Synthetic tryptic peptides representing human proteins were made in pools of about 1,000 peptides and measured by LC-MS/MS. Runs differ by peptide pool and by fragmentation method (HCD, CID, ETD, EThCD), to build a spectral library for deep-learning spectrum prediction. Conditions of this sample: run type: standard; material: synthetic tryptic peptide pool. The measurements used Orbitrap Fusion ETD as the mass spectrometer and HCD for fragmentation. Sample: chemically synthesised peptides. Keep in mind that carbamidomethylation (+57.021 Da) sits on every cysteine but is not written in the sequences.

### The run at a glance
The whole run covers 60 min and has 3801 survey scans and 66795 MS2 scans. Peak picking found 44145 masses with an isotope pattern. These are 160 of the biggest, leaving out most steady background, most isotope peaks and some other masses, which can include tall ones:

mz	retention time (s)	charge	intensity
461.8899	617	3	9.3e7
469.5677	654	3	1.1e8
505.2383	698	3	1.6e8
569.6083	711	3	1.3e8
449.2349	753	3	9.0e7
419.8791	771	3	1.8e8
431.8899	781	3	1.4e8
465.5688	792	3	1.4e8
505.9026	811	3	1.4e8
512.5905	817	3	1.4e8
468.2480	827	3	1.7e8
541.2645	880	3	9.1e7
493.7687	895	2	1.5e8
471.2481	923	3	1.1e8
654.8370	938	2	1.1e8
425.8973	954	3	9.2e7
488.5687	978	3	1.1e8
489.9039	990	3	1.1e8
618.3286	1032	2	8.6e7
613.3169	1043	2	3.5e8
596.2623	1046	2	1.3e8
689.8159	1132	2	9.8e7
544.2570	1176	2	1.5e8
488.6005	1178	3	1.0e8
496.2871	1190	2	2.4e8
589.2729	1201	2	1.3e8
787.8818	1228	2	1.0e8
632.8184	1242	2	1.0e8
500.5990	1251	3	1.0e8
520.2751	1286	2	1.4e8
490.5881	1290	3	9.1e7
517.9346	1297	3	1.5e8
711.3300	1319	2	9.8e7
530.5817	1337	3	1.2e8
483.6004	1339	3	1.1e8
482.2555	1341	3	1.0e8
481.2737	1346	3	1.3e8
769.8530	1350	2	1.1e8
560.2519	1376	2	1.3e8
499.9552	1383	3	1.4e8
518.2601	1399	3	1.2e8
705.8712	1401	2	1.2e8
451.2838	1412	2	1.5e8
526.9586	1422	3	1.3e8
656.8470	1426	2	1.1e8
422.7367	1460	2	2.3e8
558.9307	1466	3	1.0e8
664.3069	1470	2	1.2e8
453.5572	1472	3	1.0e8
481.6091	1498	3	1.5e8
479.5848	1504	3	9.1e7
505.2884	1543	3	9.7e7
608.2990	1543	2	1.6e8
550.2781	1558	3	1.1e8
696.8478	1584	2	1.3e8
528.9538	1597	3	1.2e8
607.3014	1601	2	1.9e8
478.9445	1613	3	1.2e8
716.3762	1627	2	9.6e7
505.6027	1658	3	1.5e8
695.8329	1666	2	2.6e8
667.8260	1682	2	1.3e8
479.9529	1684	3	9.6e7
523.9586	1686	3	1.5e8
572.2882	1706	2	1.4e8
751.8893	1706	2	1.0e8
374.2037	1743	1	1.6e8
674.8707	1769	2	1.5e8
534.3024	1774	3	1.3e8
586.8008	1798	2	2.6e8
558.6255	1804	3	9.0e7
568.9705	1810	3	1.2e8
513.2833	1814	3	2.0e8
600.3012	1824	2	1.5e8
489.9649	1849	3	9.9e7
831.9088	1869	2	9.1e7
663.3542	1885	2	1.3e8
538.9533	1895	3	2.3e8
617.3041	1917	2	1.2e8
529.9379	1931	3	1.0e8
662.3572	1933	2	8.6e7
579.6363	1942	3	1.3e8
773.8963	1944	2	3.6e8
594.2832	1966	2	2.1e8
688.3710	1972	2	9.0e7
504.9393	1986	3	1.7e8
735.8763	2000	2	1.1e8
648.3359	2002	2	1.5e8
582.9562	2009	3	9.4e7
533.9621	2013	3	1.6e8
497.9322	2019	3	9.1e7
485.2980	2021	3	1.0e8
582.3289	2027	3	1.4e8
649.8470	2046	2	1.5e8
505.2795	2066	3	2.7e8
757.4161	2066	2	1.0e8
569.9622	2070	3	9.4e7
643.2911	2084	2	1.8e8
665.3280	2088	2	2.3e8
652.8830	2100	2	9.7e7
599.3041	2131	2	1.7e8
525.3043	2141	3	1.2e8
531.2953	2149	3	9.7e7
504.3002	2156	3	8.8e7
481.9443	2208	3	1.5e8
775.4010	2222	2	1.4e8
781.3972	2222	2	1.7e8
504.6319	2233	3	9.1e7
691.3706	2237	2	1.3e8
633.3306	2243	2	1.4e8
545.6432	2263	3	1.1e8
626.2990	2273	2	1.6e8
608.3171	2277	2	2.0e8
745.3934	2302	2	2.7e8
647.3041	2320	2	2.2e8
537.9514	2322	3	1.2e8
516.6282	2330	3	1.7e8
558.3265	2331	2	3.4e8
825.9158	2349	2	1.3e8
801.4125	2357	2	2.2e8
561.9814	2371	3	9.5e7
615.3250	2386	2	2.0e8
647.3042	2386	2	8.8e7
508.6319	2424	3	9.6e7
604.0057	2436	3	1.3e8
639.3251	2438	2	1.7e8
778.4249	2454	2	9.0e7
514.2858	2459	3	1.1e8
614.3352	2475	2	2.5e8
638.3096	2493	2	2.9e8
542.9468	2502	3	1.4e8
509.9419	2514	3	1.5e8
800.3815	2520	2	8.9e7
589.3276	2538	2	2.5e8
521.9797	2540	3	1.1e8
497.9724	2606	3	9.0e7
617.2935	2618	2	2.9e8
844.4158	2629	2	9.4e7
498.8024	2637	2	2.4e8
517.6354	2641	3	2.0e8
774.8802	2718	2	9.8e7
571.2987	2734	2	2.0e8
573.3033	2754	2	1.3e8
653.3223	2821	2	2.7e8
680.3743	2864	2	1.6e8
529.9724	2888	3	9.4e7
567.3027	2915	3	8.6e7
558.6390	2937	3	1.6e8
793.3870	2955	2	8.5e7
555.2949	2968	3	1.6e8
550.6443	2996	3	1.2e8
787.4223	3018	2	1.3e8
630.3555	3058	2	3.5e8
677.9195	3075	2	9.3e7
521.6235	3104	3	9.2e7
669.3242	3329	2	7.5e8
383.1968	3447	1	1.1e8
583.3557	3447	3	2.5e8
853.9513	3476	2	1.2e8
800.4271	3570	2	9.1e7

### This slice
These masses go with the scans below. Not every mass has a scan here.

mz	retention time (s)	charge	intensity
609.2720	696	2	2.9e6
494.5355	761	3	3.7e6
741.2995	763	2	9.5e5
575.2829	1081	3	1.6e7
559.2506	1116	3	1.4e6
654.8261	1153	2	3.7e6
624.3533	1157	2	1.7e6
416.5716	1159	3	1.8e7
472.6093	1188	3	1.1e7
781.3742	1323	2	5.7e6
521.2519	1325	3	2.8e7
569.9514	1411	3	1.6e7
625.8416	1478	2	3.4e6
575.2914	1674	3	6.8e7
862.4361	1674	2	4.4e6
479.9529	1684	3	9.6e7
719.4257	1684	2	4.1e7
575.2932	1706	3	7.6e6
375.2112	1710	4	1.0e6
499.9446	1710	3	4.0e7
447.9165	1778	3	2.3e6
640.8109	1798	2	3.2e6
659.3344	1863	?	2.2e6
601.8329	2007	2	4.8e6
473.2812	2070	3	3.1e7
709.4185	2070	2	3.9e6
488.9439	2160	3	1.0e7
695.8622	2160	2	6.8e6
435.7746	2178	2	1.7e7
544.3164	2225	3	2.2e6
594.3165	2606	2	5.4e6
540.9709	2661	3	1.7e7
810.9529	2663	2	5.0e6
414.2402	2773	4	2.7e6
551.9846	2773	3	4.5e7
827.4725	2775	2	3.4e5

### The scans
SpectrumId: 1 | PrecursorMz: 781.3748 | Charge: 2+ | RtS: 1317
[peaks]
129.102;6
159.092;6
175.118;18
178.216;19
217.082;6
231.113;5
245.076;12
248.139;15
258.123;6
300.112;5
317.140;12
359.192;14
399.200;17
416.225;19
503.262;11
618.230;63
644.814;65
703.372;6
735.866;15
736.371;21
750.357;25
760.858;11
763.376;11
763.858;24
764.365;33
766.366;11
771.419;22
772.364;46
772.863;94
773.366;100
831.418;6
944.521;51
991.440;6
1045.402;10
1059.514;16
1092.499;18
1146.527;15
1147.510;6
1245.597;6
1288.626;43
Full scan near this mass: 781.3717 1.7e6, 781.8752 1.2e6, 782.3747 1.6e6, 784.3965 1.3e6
Call: CRGEDLQSISPGSR (confident, 99%)
Peak identities: 175.118 (y1); 217.082 (int(ED-CO)); 245.076 (int(ED)); 300.112 (b2-NH3); 317.140 (b2); 399.200 (y4-NH3); 416.225 (y4); 503.262 (y5); 618.230 (b5); 703.372 (y7); 772.364 (precursor-H2O++); 772.863 (precursor-NH3++); 773.366 (precursor-NH3++ iso1); 831.418 (y8); 944.521 (y9); 1059.514 (b9); 1146.527 (b10); 1245.597 (y12)

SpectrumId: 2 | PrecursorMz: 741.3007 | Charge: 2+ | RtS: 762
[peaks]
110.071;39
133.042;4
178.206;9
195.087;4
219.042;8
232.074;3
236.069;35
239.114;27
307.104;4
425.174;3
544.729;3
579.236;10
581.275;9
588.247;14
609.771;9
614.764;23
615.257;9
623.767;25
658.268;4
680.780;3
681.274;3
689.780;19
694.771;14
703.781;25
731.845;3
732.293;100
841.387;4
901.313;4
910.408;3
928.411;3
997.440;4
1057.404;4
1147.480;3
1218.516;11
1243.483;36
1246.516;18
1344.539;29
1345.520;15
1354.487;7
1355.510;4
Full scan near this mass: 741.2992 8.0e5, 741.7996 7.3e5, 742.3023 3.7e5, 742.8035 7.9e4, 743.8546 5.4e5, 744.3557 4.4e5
Call: HTGERPYSCSACG (confident, 99%)
Peak identities: 110.071 (Imm-H); 133.042 (Imm-C(cam)); 232.074 (int(AC)); 236.069 (y2); 239.114 (b2); 307.104 (y3); 425.174 (b4); 544.729 (b9++); 579.236 (b10-H2O++); 581.275 (b5); 588.247 (b10++); 614.764 (b11-H2O++); 615.257 (b11-NH3++); 623.767 (b11++); 694.771 (b12-H2O++); 703.781 (b12++); 732.293 (precursor-H2O++); 841.387 (b7); 901.313 (y8); 910.408 (b8-H2O); 928.411 (b8); 1057.404 (y9); 1218.516 (a11); 1243.483 (y11); 1246.516 (b11); 1344.539 (y12); 1345.520 (y12 iso1)

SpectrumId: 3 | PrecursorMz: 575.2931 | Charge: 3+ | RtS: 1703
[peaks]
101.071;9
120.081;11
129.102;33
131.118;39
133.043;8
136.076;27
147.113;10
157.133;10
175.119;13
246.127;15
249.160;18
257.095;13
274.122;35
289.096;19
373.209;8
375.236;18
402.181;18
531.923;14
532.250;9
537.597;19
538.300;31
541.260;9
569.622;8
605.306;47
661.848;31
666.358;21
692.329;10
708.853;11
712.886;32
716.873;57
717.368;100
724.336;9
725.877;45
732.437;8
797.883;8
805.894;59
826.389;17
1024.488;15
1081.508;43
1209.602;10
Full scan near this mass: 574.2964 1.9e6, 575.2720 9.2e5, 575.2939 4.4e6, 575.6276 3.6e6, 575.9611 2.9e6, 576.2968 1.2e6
Call: LCQLKGPTCQYSLR (confident, 99%)
Peak identities: 101.071 (Imm-Q); 133.043 (Imm-C(cam)); 136.076 (Imm-Y); 175.119 (y1); 246.127 (a2); 274.122 (b2); 289.096 (int(CQ)); 375.236 (y3); 402.181 (b3); 532.250 (y9-H2O++); 537.597 (y13+++); 538.300 (y4); 541.260 (y9++); 569.622 (precursor-NH3+++); 605.306 (y10++); 661.848 (y11++); 666.358 (y5); 716.873 (y12-H2O++); 717.368 (y12-NH3++); 725.877 (y12++); 805.894 (y13++); 826.389 (y6); 1024.488 (y8); 1081.508 (y9); 1209.602 (y10)

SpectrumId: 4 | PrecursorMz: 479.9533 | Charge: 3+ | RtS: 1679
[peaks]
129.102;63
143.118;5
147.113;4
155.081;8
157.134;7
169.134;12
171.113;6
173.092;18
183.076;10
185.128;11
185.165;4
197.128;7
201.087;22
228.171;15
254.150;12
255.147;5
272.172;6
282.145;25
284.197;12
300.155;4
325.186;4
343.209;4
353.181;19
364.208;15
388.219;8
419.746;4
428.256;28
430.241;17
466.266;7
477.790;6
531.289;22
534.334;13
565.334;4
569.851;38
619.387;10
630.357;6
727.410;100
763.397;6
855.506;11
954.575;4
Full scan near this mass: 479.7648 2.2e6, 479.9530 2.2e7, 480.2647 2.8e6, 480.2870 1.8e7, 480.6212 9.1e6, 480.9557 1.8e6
Call: EAVALVKPVTSAPR (confident, 99%)
Peak identities: 143.118 (int(AV-CO)); 157.134 (int(AL-CO)); 169.134 (int(PV-CO)); 171.113 (int(AV)); 173.092 (a2); 183.076 (b2-H2O); 185.128 (int(AL)); 197.128 (int(PV)); 201.087 (b2); 228.171 (int(VK)); 255.147 (y2-NH3); 272.172 (y2); 282.145 (b3-H2O); 284.197 (int(VAL)); 300.155 (b3); 343.209 (y3); 353.181 (b4-H2O); 364.208 (y7++); 419.746 (y8-NH3++); 428.256 (y8++); 430.241 (y4); 466.266 (b5-H2O); 477.790 (y9++); 531.289 (y5); 534.334 (y10++); 565.334 (b6-H2O); 569.851 (y11++); 619.387 (y12++); 630.357 (y6); 727.410 (y7); 855.506 (y8); 954.575 (y9)

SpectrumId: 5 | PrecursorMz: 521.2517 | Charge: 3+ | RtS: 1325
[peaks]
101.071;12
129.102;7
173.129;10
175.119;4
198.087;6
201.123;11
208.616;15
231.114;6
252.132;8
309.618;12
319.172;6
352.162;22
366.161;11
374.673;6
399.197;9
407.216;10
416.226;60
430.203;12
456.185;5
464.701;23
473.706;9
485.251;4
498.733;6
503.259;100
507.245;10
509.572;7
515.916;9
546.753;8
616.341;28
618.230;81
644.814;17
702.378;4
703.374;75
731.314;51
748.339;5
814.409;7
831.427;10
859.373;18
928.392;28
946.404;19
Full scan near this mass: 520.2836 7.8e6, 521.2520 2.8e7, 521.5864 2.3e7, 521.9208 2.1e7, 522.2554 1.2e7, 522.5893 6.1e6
Same neutral mass as scan 1, at another charge and at about the same time. Shared peaks include scan 1's b5, y1, y4, y5, y7 and y8.
Call: CRGEDLQSISPGSR (confident, 99%)
Peak identities: 101.071 (Imm-Q); 173.129 (int(SI-CO)); 175.119 (y1); 201.123 (int(SI)); 208.616 (y4++); 252.132 (y5++); 309.618 (b5++); 319.172 (y3); 366.161 (b6++); 399.197 (y4-NH3); 407.216 (y8-H2O++); 416.226 (y4); 464.701 (b8-H2O++); 473.706 (b8++); 485.251 (y5-H2O); 503.259 (y5); 616.341 (y6); 618.230 (b5); 703.374 (y7); 731.314 (b6); 814.409 (y8-NH3); 831.427 (y8); 859.373 (b7); 928.392 (b8-H2O); 946.404 (b8)

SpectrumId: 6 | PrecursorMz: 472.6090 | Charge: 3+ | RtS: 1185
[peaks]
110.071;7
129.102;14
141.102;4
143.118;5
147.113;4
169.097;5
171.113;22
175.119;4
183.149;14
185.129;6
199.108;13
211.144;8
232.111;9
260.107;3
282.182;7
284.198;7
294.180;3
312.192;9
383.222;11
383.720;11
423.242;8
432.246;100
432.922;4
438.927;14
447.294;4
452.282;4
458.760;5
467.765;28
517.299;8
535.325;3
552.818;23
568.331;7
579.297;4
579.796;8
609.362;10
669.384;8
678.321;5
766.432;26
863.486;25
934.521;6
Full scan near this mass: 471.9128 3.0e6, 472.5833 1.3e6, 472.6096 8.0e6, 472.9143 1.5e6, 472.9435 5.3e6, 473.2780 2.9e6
Call: TPLAVAPPTGKHAR (confident, 99%)
Peak identities: 110.071 (Imm-H); 141.102 (int(AP-CO)); 169.097 (int(AP)); 171.113 (a2); 175.119 (y1); 183.149 (int(PL-CO)); 185.129 (int(LA)); 199.108 (b2); 211.144 (int(PL)); 282.182 (int(PLA)); 284.198 (a3); 294.180 (b3-H2O); 312.192 (b3); 383.720 (y7++); 423.242 (y8-H2O++); 432.246 (y8++); 438.927 (y13+++); 452.282 (int(PLAVA)); 458.760 (y9-H2O++); 467.765 (y9++); 535.325 (b6-H2O); 552.818 (y11++); 568.331 (y5); 609.362 (y12++); 669.384 (y6); 766.432 (y7); 863.486 (y8); 934.521 (y9)

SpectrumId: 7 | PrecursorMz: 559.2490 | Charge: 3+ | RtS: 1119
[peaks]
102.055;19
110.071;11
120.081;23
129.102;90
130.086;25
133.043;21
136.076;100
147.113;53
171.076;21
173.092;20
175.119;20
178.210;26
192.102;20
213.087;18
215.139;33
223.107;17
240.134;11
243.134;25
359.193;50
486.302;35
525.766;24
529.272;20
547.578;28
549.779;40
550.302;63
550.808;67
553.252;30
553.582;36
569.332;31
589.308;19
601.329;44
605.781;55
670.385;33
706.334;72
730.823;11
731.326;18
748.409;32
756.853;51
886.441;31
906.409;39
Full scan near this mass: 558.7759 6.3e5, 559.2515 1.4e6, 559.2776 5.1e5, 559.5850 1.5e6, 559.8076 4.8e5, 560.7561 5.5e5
Call: QSSYCSNTFDGPGKK (confident, 99%)
Peak identities: 120.081 (Imm-F); 129.102 (y1-H2O); 130.086 (y1-NH3); 133.043 (Imm-C(cam)); 136.076 (Imm-Y); 147.113 (y1); 486.302 (y5); 525.766 (y10++); 553.252 (precursor-H2O+++); 553.582 (precursor-NH3+++); 601.329 (y6); 605.781 (y11++); 730.823 (y13++); 731.326 (y13++ iso1); 748.409 (y7)

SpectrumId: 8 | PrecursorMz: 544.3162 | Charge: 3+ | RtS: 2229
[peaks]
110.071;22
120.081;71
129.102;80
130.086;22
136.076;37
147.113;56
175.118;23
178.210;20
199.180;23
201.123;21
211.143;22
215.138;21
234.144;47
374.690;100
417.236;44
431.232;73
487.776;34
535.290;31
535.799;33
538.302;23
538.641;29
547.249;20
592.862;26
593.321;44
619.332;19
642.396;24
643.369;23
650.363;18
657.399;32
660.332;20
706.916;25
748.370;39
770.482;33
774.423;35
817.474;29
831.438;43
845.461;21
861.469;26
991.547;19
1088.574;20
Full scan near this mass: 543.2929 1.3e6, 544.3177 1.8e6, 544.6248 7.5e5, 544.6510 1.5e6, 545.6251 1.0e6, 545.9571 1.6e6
Call: ET[-18.0106]LRHEILNPLVSK (unlikely, 35%) / ETLRHE[-18.0106]ILNPLVSK (unlikely, 30%) / E[-18.0106]TLRHEILNPLVSK (unlikely, 20%)
The doubt is over which residue is modified.
Peak identities under the best match: 110.071 (Imm-H); 129.102 (y1-H2O); 130.086 (y1-NH3); 147.113 (y1); 211.143 (int(PL)); 215.138 (y4-NH3++); 234.144 (y2); 374.690 (b6++); 431.232 (b7++); 487.776 (b8++); 535.799 (b9-H2O++); 538.302 (precursor-H2O+++); 538.641 (precursor-NH3+++); 593.321 (b10++); 619.332 (b5); 657.399 (y6); 748.370 (b6); 770.482 (y7); 861.469 (b7); 1088.574 (b9)

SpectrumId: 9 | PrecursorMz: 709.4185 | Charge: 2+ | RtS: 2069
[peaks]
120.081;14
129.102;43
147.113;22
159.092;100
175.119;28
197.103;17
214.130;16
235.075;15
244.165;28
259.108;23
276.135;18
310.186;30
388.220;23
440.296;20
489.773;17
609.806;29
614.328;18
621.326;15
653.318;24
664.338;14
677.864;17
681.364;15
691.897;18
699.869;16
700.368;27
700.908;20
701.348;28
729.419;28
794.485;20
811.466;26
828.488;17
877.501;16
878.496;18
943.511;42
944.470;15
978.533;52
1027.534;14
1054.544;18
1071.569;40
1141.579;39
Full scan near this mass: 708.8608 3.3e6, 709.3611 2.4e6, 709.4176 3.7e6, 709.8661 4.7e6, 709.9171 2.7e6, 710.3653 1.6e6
Call: GRLLPSLGPPGPTR (probable, 90%)
Peak identities: 175.119 (y1); 197.103 (b2-NH3); 214.130 (b2); 310.186 (b3-NH3); 440.296 (b4); 489.773 (y10++); 664.338 (y7-NH3); 681.364 (y7); 700.908 (precursor-NH3++); 794.485 (b8); 978.533 (y10)

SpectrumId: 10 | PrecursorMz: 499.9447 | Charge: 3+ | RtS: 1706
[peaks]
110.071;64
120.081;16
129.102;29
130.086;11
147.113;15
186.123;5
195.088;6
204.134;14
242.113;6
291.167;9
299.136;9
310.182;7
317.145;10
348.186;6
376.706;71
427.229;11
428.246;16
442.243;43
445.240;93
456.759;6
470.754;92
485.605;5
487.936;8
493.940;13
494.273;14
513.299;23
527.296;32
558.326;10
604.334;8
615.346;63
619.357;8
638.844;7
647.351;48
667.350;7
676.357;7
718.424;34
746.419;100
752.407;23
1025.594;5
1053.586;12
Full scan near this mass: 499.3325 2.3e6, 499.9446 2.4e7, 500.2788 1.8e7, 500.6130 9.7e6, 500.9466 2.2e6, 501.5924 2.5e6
Call: TRELFVHGLPGSGK (confident, 99%)
Peak identities: 110.071 (Imm-H); 120.081 (Imm-F); 129.102 (y1-H2O); 130.086 (y1-NH3); 147.113 (y1); 186.123 (y2-H2O); 195.088 (int(HG)); 204.134 (y2); 242.113 (int(PGS)); 291.167 (y3); 299.136 (int(PGSG)); 348.186 (y4); 376.706 (y8++); 427.229 (y5-H2O); 442.243 (b7++); 445.240 (y5); 470.754 (b8++); 493.940 (precursor-H2O+++); 494.273 (precursor-NH3+++); 527.296 (b9++); 558.326 (y6); 604.334 (b11++); 615.346 (y7); 619.357 (a5); 638.844 (b12-H2O++); 647.351 (b5); 667.350 (b13-H2O++); 676.357 (b13++); 718.424 (a6); 746.419 (b6); 752.407 (y8); 1025.594 (a9); 1053.586 (b9)

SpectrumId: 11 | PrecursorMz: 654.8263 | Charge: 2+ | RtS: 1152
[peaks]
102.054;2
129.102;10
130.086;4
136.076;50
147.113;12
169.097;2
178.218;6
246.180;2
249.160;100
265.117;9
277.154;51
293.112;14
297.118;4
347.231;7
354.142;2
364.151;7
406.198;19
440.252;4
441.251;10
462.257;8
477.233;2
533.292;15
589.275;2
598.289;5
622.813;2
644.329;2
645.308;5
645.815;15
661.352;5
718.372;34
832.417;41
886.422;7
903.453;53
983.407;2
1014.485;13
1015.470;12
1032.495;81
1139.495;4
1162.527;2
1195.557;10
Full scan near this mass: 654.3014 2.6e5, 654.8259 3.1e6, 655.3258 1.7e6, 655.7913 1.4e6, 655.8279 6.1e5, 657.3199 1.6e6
Call: LYEANGQADTVK (confident, 99%)
Peak identities: 102.054 (Imm-E); 129.102 (y1-H2O); 130.086 (y1-NH3); 136.076 (Imm-Y); 147.113 (y1); 246.180 (y2); 249.160 (a2); 265.117 (int(YE-CO)); 277.154 (b2); 293.112 (int(YE)); 347.231 (y3); 364.151 (int(YEA)); 406.198 (b3); 462.257 (y4); 477.233 (b4); 533.292 (y5); 589.275 (y11-H2O++); 598.289 (y11++); 644.329 (y6-NH3); 645.815 (precursor-H2O++); 661.352 (y6); 718.372 (y7); 832.417 (y8); 886.422 (y9-NH3); 903.453 (y9); 1014.485 (y10-H2O); 1015.470 (y10-NH3); 1032.495 (y10); 1162.527 (b11); 1195.557 (y11)

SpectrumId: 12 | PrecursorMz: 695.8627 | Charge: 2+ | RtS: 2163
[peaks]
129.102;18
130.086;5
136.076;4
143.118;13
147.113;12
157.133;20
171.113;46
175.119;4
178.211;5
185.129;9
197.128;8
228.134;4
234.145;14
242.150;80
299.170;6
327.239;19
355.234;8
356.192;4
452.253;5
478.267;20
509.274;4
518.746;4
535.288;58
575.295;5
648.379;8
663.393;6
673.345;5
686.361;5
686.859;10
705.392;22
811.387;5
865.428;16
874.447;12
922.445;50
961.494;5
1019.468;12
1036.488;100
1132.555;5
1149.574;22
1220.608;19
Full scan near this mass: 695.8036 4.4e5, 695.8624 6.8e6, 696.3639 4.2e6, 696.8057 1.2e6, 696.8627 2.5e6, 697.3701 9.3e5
Call: VAAINGCGIGPFSK (confident, 99%)
Peak identities: 129.102 (y1-H2O); 130.086 (y1-NH3); 143.118 (a2); 147.113 (y1); 157.133 (int(AI-CO)); 171.113 (b2); 185.129 (int(AI)); 228.134 (int(IN)); 234.145 (y2); 242.150 (b3); 299.170 (int(AIN)); 327.239 (a4); 355.234 (b4); 356.192 (int(AING)); 452.253 (b5-NH3); 478.267 (y4); 509.274 (b6-NH3); 518.746 (y10++); 535.288 (y5); 575.295 (y11++); 648.379 (y6); 686.859 (precursor-H2O++); 705.392 (y7); 865.428 (y8); 922.445 (y9); 1019.468 (y10-NH3); 1036.488 (y10); 1132.555 (y11-NH3); 1149.574 (y11); 1220.608 (y12)

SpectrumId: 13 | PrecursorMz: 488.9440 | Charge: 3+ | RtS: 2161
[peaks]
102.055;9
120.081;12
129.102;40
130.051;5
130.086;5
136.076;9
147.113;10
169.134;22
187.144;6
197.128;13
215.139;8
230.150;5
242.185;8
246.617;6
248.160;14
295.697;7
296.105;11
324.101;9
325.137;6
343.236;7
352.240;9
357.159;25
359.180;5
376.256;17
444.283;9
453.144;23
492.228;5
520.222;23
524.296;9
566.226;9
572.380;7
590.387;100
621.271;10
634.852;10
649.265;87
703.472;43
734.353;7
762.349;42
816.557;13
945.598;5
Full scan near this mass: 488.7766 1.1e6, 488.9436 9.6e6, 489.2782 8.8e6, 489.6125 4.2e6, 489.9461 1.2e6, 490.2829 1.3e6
Call: PVCYEIITLKTK (confident, 99%)
Peak identities: 102.055 (Imm-E); 129.102 (y1-H2O); 130.086 (y1-NH3); 136.076 (Imm-Y); 147.113 (y1); 169.134 (a2); 187.144 (int(IT-CO)); 197.128 (b2); 215.139 (int(IT)); 230.150 (y2-H2O); 242.185 (int(LK)); 248.160 (y2); 295.697 (y5++); 296.105 (int(CY-CO)); 324.101 (int(CY)); 343.236 (y6-H2O++); 352.240 (y6++); 357.159 (b3); 376.256 (y3); 444.283 (int(TLKT)); 453.144 (int(CYE)); 492.228 (a4); 520.222 (b4); 566.226 (int(CYEI)); 572.380 (y5-H2O); 590.387 (y5); 621.271 (a5); 634.852 (y10++); 649.265 (b5); 703.472 (y6); 734.353 (a6); 762.349 (b6); 816.557 (y7); 945.598 (y8)

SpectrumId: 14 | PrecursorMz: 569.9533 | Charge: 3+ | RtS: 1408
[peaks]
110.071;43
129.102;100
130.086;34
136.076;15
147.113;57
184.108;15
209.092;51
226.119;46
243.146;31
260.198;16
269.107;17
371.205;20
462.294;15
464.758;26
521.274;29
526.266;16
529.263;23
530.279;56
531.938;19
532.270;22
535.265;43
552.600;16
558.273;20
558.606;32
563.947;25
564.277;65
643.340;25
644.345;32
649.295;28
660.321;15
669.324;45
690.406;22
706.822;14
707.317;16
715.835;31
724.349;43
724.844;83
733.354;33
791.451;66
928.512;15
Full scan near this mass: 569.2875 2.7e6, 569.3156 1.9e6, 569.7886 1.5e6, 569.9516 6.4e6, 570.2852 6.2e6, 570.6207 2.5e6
Call: NKQYDMHTEVTTLK (confident, 99%)
Peak identities: 110.071 (Imm-H); 129.102 (y1-H2O); 130.086 (y1-NH3); 136.076 (Imm-Y); 147.113 (y1); 226.119 (b2-NH3); 243.146 (b2); 260.198 (y2); 269.107 (int(MH)); 371.205 (b3); 462.294 (y4); 464.758 (y8++); 521.274 (y9-H2O++); 530.279 (y9++); 531.938 (y13+++); 532.270 (y13+++ iso1); 563.947 (precursor-H2O+++); 564.277 (precursor-NH3+++); 649.295 (b5); 660.321 (y11-H2O++); 669.324 (y11++); 690.406 (y6); 724.349 (y12-H2O++); 733.354 (y12++); 791.451 (y7); 928.512 (y8)

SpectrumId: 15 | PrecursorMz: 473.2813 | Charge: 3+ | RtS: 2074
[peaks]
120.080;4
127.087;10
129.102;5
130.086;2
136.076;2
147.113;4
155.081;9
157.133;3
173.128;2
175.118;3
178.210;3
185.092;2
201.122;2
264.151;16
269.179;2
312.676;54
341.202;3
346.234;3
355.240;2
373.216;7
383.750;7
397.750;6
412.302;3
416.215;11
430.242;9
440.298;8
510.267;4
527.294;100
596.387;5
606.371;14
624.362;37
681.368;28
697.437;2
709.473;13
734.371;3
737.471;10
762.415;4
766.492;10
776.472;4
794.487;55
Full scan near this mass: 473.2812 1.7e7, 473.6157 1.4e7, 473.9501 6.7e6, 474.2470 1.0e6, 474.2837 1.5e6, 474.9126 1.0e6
The same neutral mass as scan 9, at another charge and at about the same time. Shared peaks include that scan's b4, b8, y1 and y7.
Call: GRLLPSLGPPGPTR (confident, 99%)
Peak identities: 127.087 (int(GP-CO)); 155.081 (int(GP)); 173.128 (int(SL-CO)); 175.118 (y1); 185.092 (int(PS)); 201.122 (int(SL)); 264.151 (y5++); 269.179 (b5++); 312.676 (y6++); 373.216 (y3); 397.750 (b8++); 412.302 (a4); 430.242 (y4); 440.298 (b4); 510.267 (y5-NH3); 527.294 (y5); 606.371 (b6-H2O); 681.368 (y7); 709.473 (a7); 737.471 (b7); 766.492 (a8); 776.472 (b8-H2O); 794.487 (b8)

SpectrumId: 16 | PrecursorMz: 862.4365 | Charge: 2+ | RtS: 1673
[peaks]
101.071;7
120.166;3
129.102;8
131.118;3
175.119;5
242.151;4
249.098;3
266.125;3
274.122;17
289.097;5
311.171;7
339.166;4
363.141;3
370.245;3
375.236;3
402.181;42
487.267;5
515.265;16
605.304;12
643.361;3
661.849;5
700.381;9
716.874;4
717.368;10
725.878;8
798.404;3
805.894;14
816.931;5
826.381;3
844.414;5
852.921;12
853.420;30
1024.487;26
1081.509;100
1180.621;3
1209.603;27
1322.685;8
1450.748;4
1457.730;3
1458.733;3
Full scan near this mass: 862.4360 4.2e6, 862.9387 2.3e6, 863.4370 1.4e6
Same neutral mass as scan 3, at another charge and at about the same time. The peaks in common include scan 3's y6, y8, y9, y10, y10++, y11++, y12++ and y13++.
Call: LCQLKGPTCQYSLR (confident, 99%)
Peak identities: 101.071 (Imm-Q); 175.119 (y1); 242.151 (int(QL)); 274.122 (b2); 289.097 (int(CQ)); 370.245 (int(QLK)); 375.236 (y3); 402.181 (b3); 487.267 (a4); 515.265 (b4); 605.304 (y10++); 643.361 (b5); 661.849 (y11++); 700.381 (b6); 716.874 (y12-H2O++); 717.368 (y12-NH3++); 725.878 (y12++); 805.894 (y13++); 826.381 (y6); 1024.487 (y8); 1081.509 (y9); 1209.603 (y10); 1322.685 (y11); 1450.748 (y12)

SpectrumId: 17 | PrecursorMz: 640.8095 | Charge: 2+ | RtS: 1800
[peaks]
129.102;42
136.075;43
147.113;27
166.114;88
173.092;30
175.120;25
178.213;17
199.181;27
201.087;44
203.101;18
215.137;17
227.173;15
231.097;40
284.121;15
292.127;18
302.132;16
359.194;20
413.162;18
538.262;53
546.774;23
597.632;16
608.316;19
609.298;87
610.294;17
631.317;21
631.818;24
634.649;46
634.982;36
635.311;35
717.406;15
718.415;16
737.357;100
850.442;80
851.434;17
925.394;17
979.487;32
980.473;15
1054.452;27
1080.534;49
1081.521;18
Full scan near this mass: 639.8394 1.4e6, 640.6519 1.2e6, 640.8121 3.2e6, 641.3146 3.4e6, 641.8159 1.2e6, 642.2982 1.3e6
Call: AETELQASFRE (confident, 99%)
Peak identities: 173.092 (a2); 201.087 (b2); 203.101 (int(ET-CO)); 231.097 (int(ET)); 284.121 (b3-H2O); 302.132 (b3); 413.162 (b4-H2O); 538.262 (y4); 609.298 (y5); 610.294 (y5 iso1); 737.357 (y6); 850.442 (y7); 851.434 (y7 iso1); 979.487 (y8); 1080.534 (y9); 1081.521 (y9 iso1)

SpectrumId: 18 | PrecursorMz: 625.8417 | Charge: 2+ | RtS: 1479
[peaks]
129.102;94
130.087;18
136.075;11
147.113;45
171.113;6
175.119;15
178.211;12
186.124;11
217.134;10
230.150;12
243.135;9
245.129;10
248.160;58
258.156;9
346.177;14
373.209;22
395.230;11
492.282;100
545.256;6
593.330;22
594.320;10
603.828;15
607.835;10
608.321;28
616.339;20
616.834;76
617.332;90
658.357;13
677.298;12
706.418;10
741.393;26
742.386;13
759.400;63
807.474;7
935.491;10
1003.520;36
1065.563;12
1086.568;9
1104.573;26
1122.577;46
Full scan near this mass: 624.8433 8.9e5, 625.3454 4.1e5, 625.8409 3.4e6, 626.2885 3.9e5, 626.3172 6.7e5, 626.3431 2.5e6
Call: KGSGNTLTPFTK (confident, 99%)
Peak identities: 129.102 (y1-H2O); 130.087 (y1-NH3); 147.113 (y1); 186.124 (b2); 217.134 (int(PF-CO)); 230.150 (y2-H2O); 245.129 (int(PF)); 248.160 (y2); 346.177 (int(TPF)); 395.230 (y3); 492.282 (y4); 593.330 (y5); 616.834 (precursor-H2O++); 617.332 (precursor-NH3++); 658.357 (b7); 706.418 (y6); 741.393 (b8-H2O); 742.386 (b8-H2O iso1); 759.400 (b8); 1003.520 (b10); 1065.563 (y10); 1086.568 (b11-H2O); 1104.573 (b11); 1122.577 (y11)

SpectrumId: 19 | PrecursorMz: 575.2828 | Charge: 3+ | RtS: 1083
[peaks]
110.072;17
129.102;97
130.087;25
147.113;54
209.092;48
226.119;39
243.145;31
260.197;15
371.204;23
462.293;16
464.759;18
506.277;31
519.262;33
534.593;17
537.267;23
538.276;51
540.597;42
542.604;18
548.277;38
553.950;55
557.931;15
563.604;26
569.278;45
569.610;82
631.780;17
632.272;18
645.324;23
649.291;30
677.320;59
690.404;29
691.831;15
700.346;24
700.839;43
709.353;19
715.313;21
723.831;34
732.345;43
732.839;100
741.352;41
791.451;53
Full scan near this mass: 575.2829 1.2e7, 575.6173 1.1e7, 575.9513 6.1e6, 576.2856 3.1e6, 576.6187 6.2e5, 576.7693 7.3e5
Relative to scan 14, this peptide measures about 15.99 Da heavier. The peaks in common include that scan's b3, b5, y1, y2, y4, y6, y7 and y8++. Moved by the same mass, divided by the ion's charge: scan 14's y9++ to 538.276, y11++ to 677.320, y12++ to 741.352, y13+++ to 537.267.
Call: NKQYDM[+15.9949]HTEVTTLK (confident, 99%)
Peak identities: 110.072 (Imm-H); 129.102 (y1-H2O); 130.087 (y1-NH3); 147.113 (y1); 226.119 (b2-NH3); 243.145 (b2); 260.197 (y2); 371.204 (b3); 462.293 (y4); 464.759 (y8++); 506.277 (y9-CH4SO++); 537.267 (y13+++); 538.276 (y9++); 553.950 (precursor-CH4SO+++); 569.278 (precursor-H2O+++); 569.610 (precursor-NH3+++); 631.780 (b10++); 632.272 (b5-NH3); 645.324 (y11-CH4SO++); 649.291 (b5); 677.320 (y11++); 690.404 (y6); 709.353 (y12-CH4SO++); 732.345 (y12-H2O++); 741.352 (y12++); 791.451 (y7)

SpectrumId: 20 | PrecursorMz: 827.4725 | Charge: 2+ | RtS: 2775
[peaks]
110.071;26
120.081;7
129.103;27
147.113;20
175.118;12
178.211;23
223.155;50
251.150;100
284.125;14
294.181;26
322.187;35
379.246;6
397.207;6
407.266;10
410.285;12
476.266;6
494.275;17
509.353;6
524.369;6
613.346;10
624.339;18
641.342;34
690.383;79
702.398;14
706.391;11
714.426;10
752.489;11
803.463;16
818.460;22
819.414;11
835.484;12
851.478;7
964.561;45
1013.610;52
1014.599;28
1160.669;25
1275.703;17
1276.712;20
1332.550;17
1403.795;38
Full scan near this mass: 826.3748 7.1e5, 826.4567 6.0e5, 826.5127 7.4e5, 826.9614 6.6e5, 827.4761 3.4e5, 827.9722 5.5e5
Call: HLKDFPILPGEIFK (confident, 99%)
Peak identities: 110.071 (Imm-H); 120.081 (Imm-F); 129.103 (y1-H2O); 147.113 (y1); 223.155 (a2); 251.150 (b2); 284.125 (int(PGE)); 294.181 (y2); 379.246 (b3); 397.207 (int(LPGE)); 407.266 (y3); 476.266 (b4-H2O); 494.275 (b4); 613.346 (a5); 624.339 (b11++); 641.342 (b5); 690.383 (y6); 702.398 (y12++); 803.463 (y7); 818.460 (precursor-H2O++); 851.478 (b7); 964.561 (b8); 1013.610 (y9); 1014.599 (y9 iso1); 1160.669 (y10); 1275.703 (y11); 1276.712 (y11 iso1); 1403.795 (y12)

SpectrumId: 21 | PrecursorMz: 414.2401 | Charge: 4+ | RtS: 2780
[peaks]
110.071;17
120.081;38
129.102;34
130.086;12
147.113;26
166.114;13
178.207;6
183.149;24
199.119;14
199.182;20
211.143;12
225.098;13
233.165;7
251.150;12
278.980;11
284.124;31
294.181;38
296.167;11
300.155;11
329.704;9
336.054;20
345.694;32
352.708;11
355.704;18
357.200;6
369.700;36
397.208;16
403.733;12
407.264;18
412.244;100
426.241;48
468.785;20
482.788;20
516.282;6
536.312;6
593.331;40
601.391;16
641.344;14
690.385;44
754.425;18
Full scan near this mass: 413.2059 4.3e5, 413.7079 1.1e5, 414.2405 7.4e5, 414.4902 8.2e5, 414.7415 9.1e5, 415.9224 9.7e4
The same neutral mass as scan 20, at another charge and at about the same time. Shared peaks include scan 20's b2, b5, y1, y2, y3 and y6.
Call: HLKDFPILPGEIFK (confident, 99%)
Peak identities: 110.071 (Imm-H); 120.081 (Imm-F); 129.102 (y1-H2O); 130.086 (y1-NH3); 147.113 (y1); 183.149 (int(PI-CO)); 211.143 (int(PI)); 251.150 (b2); 284.124 (int(PGE)); 294.181 (y2); 300.155 (int(GEI)); 345.694 (y6++); 369.700 (b6++); 397.208 (int(LPGE)); 407.264 (y3); 426.241 (b7++); 482.788 (b8++); 536.312 (y4); 593.331 (y5); 641.344 (b5); 690.385 (y6); 754.425 (b13++)

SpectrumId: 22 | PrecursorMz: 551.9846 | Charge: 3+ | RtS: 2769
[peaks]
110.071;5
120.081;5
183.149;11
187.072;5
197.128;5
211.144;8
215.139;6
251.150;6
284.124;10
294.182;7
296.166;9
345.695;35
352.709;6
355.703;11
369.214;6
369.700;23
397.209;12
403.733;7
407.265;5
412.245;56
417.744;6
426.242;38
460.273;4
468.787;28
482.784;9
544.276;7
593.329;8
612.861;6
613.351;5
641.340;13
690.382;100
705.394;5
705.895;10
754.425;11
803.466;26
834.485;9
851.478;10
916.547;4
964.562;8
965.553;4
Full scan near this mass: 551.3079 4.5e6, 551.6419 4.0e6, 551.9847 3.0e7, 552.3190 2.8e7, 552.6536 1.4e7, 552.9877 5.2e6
The same neutral mass as scan 21, at another charge and at about the same time. The peaks in common include that scan's b7++, b8++, b13++, y2, y3, y5, y6 and y6++.
Call: HLKDFPILPGEIFK (confident, 99%)
Peak identities: 110.071 (Imm-H); 120.081 (Imm-F); 183.149 (int(PI-CO)); 187.072 (int(GE)); 211.144 (int(PI)); 251.150 (b2); 284.124 (int(PGE)); 294.182 (y2); 345.695 (y6++); 369.700 (b6++); 397.209 (int(LPGE)); 407.265 (y3); 426.242 (b7++); 482.784 (b8++); 544.276 (int(PGEIF)); 593.329 (y5); 613.351 (a5); 641.340 (b5); 690.382 (y6); 754.425 (b13++); 803.466 (y7); 851.478 (b7); 916.547 (y8); 964.562 (b8); 965.553 (b8 iso1)

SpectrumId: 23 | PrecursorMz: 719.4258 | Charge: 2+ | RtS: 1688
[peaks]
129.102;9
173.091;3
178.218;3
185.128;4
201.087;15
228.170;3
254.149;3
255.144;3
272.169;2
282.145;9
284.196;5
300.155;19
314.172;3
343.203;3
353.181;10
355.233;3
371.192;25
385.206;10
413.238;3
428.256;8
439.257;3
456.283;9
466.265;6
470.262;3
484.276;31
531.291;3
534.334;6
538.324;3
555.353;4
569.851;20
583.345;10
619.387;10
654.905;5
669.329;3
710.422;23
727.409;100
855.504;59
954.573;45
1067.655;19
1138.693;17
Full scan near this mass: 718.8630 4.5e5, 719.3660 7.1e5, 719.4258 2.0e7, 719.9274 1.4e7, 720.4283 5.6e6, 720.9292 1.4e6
The same neutral mass as scan 4, in a different charge state and at about the same time. The peaks in common include scan 4's y5, y7, y8, y8++, y9, y10++, y11++ and y12++.
Call: EAVALVKPVTSAPR (confident, 99%)
Peak identities: 173.091 (a2); 185.128 (int(AL)); 201.087 (b2); 228.170 (int(VK)); 255.144 (y2-NH3); 272.169 (y2); 282.145 (b3-H2O); 284.196 (int(VAL)); 300.155 (b3); 343.203 (a4); 353.181 (b4-H2O); 355.233 (int(AVAL)); 371.192 (b4); 385.206 (int(PVTS)); 428.256 (y8++); 456.283 (a5); 466.265 (b5-H2O); 484.276 (b5); 531.291 (y5); 534.334 (y10++); 555.353 (a6); 569.851 (y11++); 583.345 (b6); 619.387 (y12++); 654.905 (y13++); 710.422 (precursor-H2O++); 727.409 (y7); 855.504 (y8); 954.573 (y9); 1067.655 (y10); 1138.693 (y11)

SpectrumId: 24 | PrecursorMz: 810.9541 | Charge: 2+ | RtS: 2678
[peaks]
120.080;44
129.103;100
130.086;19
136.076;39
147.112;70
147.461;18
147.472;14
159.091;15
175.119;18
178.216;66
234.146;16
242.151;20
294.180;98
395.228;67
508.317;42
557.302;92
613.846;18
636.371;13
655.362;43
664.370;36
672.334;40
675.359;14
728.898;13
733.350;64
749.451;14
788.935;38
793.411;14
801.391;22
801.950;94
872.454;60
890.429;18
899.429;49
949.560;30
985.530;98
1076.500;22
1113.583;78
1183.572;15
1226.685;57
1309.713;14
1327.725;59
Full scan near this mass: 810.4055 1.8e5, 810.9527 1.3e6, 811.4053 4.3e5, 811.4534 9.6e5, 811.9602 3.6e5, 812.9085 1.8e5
Call: TGIREDSILQLTFK (confident, 99%)
Peak identities: 120.080 (Imm-F); 129.103 (y1-H2O); 130.086 (y1-NH3); 147.112 (y1); 242.151 (int(LQ)); 294.180 (y2); 395.228 (y3); 508.317 (y4); 557.302 (b5); 613.846 (b11++); 636.371 (y5); 655.362 (b12-H2O++); 664.370 (b12++); 672.334 (b6); 675.359 (y11++); 728.898 (b13-H2O++); 749.451 (y6); 801.950 (precursor-H2O++); 872.454 (b8); 949.560 (y8); 985.530 (b9); 1113.583 (b10); 1226.685 (b11); 1309.713 (b12-H2O); 1327.725 (b12)

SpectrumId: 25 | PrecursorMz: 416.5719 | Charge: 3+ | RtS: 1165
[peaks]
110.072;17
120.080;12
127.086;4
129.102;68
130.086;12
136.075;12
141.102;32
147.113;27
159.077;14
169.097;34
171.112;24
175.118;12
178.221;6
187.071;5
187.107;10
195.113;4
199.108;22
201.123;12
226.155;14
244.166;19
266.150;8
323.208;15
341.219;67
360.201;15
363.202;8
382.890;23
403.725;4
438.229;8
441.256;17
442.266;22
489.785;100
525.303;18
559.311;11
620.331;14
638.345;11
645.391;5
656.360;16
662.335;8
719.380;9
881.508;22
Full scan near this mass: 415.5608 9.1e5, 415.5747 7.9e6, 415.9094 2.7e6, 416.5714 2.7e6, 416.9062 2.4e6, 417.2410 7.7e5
Call: TPAPPKDVTPPK (confident, 99%)
Peak identities: 129.102 (y1-H2O); 130.086 (y1-NH3); 141.102 (int(PA-CO)); 147.113 (y1); 169.097 (int(PA)); 171.112 (y3++); 195.113 (int(PP)); 199.108 (b2); 201.123 (int(VT)); 226.155 (y2-H2O); 244.166 (y2); 266.150 (int(PAP)); 323.208 (y3-H2O); 341.219 (y3); 363.202 (int(PAPP)); 382.890 (y11+++); 403.725 (b8++); 438.229 (int(PPKD)); 441.256 (y8++); 442.266 (y4); 489.785 (y9++); 525.303 (y10++); 638.345 (y6-H2O); 656.360 (y6); 881.508 (y8)

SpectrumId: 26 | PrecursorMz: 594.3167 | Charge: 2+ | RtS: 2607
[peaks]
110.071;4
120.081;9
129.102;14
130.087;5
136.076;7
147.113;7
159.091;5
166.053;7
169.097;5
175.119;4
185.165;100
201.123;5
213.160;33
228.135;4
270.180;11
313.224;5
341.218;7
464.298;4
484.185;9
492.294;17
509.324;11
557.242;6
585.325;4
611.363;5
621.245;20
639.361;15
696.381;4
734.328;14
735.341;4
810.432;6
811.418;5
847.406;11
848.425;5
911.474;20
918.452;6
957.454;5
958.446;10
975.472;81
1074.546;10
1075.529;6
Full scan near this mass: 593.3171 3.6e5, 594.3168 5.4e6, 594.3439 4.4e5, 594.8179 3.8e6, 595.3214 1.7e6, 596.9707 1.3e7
Call: IVGALLHFGNM[+15.9949] (confident, 99%)
Peak identities: 110.071 (Imm-H); 120.081 (Imm-F); 166.053 (y1); 185.165 (a2); 213.160 (b2); 228.135 (int(VGA)); 270.180 (b3); 313.224 (a4); 341.218 (b4); 484.185 (y4); 557.242 (y5-CH4SO); 621.245 (y5); 734.328 (y6); 735.341 (y6 iso1); 847.406 (y7); 911.474 (y9-CH4SO); 918.452 (y8); 958.446 (y9-NH3); 975.472 (y9); 1074.546 (y10)

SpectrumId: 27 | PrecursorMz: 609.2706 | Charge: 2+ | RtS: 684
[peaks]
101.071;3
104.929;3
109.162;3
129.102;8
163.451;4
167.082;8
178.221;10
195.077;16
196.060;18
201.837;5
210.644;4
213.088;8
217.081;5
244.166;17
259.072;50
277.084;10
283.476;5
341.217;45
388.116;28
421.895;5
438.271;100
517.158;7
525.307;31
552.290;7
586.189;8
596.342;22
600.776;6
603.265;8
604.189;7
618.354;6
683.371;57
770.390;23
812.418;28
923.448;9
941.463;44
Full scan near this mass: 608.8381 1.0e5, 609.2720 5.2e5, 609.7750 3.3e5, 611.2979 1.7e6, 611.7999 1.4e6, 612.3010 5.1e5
Call: EM[+15.9949]EESASPPPK (confident, 99%)
Peak identities: 129.102 (y1-H2O); 213.088 (b2-CH4SO); 217.081 (int(ES)); 244.166 (y2); 259.072 (b2-H2O); 277.084 (b2); 341.217 (y3); 388.116 (b3-H2O); 438.271 (y4); 517.158 (b4-H2O); 525.307 (y5); 596.342 (y6); 604.189 (b5-H2O); 683.371 (y7); 812.418 (y8); 923.448 (y9-H2O); 941.463 (y9)

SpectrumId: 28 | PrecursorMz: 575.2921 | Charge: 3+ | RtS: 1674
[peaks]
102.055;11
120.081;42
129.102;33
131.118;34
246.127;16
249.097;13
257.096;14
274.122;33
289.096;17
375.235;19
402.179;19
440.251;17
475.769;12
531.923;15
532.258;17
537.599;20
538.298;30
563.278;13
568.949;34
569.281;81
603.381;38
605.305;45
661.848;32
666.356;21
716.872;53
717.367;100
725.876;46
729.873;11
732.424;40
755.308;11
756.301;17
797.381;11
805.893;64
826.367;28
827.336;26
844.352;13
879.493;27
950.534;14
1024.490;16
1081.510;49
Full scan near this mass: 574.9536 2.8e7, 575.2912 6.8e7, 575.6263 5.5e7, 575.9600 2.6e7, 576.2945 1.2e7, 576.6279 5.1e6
The same precursor as scan 3 and at about the same time. Shared peaks include that scan's y5, y8, y9, y10++, y11++, y12++, y13++ and y13+++.
Call: LCQLKGPTCQYSLR (confident, 99%)
Peak identities: 246.127 (a2); 274.122 (b2); 289.096 (int(CQ)); 375.235 (y3); 402.179 (b3); 532.258 (y9-H2O++); 537.599 (y13+++); 538.298 (y4); 605.305 (y10++); 661.848 (y11++); 666.356 (y5); 716.872 (y12-H2O++); 717.367 (y12-NH3++); 725.876 (y12++); 797.381 (y13-NH3++); 805.893 (y13++); 1024.490 (y8); 1081.510 (y9)

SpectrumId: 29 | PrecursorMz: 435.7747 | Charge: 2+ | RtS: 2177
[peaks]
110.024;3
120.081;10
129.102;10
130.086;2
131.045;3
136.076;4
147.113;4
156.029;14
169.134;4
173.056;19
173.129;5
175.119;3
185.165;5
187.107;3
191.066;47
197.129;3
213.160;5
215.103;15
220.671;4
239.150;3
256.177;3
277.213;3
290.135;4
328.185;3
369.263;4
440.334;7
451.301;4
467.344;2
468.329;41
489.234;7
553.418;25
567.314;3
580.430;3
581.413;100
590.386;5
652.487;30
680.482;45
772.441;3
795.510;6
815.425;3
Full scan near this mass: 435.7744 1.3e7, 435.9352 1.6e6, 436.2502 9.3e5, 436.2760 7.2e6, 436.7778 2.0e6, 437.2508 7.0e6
Call: VRLVIVDG (confident, 99%)
Peak identities: 173.056 (y2-H2O); 185.165 (int(LV-CO)); 187.107 (int(VD-CO)); 191.066 (y2); 213.160 (int(LV)); 215.103 (int(VD)); 239.150 (b2-NH3); 256.177 (b2); 290.135 (y3); 328.185 (int(IVD)); 369.263 (b3); 440.334 (a4); 451.301 (b4-NH3); 468.329 (b4); 553.418 (a5); 581.413 (b5); 652.487 (a6); 680.482 (b6); 795.510 (b7)

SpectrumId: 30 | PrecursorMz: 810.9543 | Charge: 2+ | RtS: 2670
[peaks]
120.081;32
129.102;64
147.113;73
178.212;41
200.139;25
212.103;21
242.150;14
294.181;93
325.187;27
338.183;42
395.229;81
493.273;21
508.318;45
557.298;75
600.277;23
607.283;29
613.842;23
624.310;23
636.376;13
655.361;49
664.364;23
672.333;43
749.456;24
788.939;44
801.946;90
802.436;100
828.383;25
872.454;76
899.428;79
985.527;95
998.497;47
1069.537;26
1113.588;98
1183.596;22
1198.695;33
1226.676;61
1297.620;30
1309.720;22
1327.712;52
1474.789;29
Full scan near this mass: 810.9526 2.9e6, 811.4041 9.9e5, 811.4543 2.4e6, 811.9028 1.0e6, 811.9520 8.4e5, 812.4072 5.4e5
The same precursor as scan 24 and at about the same time. The peaks in common include that scan's b12, b12++, y1, y2, y3, y4, y5 and y6.
Call: TGIREDSILQLTFK (confident, 99%)
Peak identities: 120.081 (Imm-F); 129.102 (y1-H2O); 147.113 (y1); 242.150 (int(LQ)); 294.181 (y2); 395.229 (y3); 493.273 (b9++); 508.318 (y4); 557.298 (b5); 613.842 (b11++); 636.376 (y5); 655.361 (b12-H2O++); 664.364 (b12++); 672.333 (b6); 749.456 (y6); 801.946 (precursor-H2O++); 802.436 (precursor-NH3++); 872.454 (b8); 985.527 (b9); 1113.588 (b10); 1198.695 (a11); 1226.676 (b11); 1309.720 (b12-H2O); 1327.712 (b12); 1474.789 (b13)

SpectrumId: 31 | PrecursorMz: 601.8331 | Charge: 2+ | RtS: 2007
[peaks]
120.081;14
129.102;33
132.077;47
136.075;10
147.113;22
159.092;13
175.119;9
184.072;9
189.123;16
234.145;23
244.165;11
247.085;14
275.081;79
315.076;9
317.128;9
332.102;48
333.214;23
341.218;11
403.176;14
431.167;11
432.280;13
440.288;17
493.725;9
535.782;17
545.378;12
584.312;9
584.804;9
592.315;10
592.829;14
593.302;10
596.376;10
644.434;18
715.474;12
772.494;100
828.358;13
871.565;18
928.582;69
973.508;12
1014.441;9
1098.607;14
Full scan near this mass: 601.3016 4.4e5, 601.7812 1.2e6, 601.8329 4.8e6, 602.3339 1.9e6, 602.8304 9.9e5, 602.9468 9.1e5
Call: NCGVGAVLVVSK (confident, 99%)
Peak identities: 129.102 (y1-H2O); 147.113 (y1); 234.145 (y2); 247.085 (a2); 275.081 (b2); 315.076 (b3-NH3); 317.128 (int(CGV)); 332.102 (b3); 333.214 (y3); 341.218 (int(GAVL)); 403.176 (a4); 431.167 (b4); 432.280 (y4); 592.829 (precursor-H2O++); 644.434 (y6); 715.474 (y7); 772.494 (y8); 871.565 (y9); 928.582 (y10)

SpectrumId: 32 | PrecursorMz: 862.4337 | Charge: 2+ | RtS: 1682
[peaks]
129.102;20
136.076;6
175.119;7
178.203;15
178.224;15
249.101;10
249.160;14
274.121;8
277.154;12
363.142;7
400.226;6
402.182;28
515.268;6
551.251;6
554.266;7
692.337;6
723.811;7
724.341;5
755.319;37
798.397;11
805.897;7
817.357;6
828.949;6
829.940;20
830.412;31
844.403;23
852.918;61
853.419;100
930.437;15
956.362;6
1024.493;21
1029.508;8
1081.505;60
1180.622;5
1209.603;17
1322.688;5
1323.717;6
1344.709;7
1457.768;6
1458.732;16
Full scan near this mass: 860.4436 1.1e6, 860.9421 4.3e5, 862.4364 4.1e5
The same neutral mass as scan 28, at another charge and at about the same time. Shared peaks include scan 28's b2, b3, y8, y9 and y13++.
Call: LCQLKGPTCQYSLR (confident, 99%)
Peak identities: 136.076 (Imm-Y); 175.119 (y1); 274.121 (b2); 402.182 (b3); 515.268 (b4); 805.897 (y13++); 853.419 (precursor-H2O++); 1024.493 (y8); 1081.505 (y9); 1209.603 (y10); 1322.688 (y11)

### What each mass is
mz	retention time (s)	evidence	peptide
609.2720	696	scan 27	EM[+15.9949]EESASPPPK
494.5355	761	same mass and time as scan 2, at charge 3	HTGERPYSCSACG
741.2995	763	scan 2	HTGERPYSCSACG
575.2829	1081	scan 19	NKQYDM[+15.9949]HTEVTTLK
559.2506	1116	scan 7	QSSYCSNTFDGPGKK
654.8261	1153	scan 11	LYEANGQADTVK
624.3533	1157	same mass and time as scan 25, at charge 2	TPAPPKDVTPPK
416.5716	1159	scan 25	TPAPPKDVTPPK
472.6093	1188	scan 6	TPLAVAPPTGKHAR
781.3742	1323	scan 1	CRGEDLQSISPGSR
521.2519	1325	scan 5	CRGEDLQSISPGSR
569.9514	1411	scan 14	NKQYDMHTEVTTLK
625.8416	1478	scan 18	KGSGNTLTPFTK
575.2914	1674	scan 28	LCQLKGPTCQYSLR
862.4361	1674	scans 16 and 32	LCQLKGPTCQYSLR
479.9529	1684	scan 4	EAVALVKPVTSAPR
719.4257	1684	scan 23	EAVALVKPVTSAPR
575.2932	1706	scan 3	LCQLKGPTCQYSLR
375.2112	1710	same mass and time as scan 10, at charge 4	TRELFVHGLPGSGK
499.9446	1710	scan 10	TRELFVHGLPGSGK
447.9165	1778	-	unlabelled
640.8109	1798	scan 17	AETELQASFRE
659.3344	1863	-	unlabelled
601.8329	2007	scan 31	NCGVGAVLVVSK
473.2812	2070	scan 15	GRLLPSLGPPGPTR
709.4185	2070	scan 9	GRLLPSLGPPGPTR
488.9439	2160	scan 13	PVCYEIITLKTK
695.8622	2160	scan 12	VAAINGCGIGPFSK
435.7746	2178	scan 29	VRLVIVDG
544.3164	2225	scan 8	ET[-18.0106]LRHEILNPLVSK (site uncertain)
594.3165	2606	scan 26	IVGALLHFGNM[+15.9949]
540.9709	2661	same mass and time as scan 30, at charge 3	TGIREDSILQLTFK
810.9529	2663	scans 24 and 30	TGIREDSILQLTFK
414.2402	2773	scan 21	HLKDFPILPGEIFK
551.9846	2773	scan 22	HLKDFPILPGEIFK
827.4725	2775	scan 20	HLKDFPILPGEIFK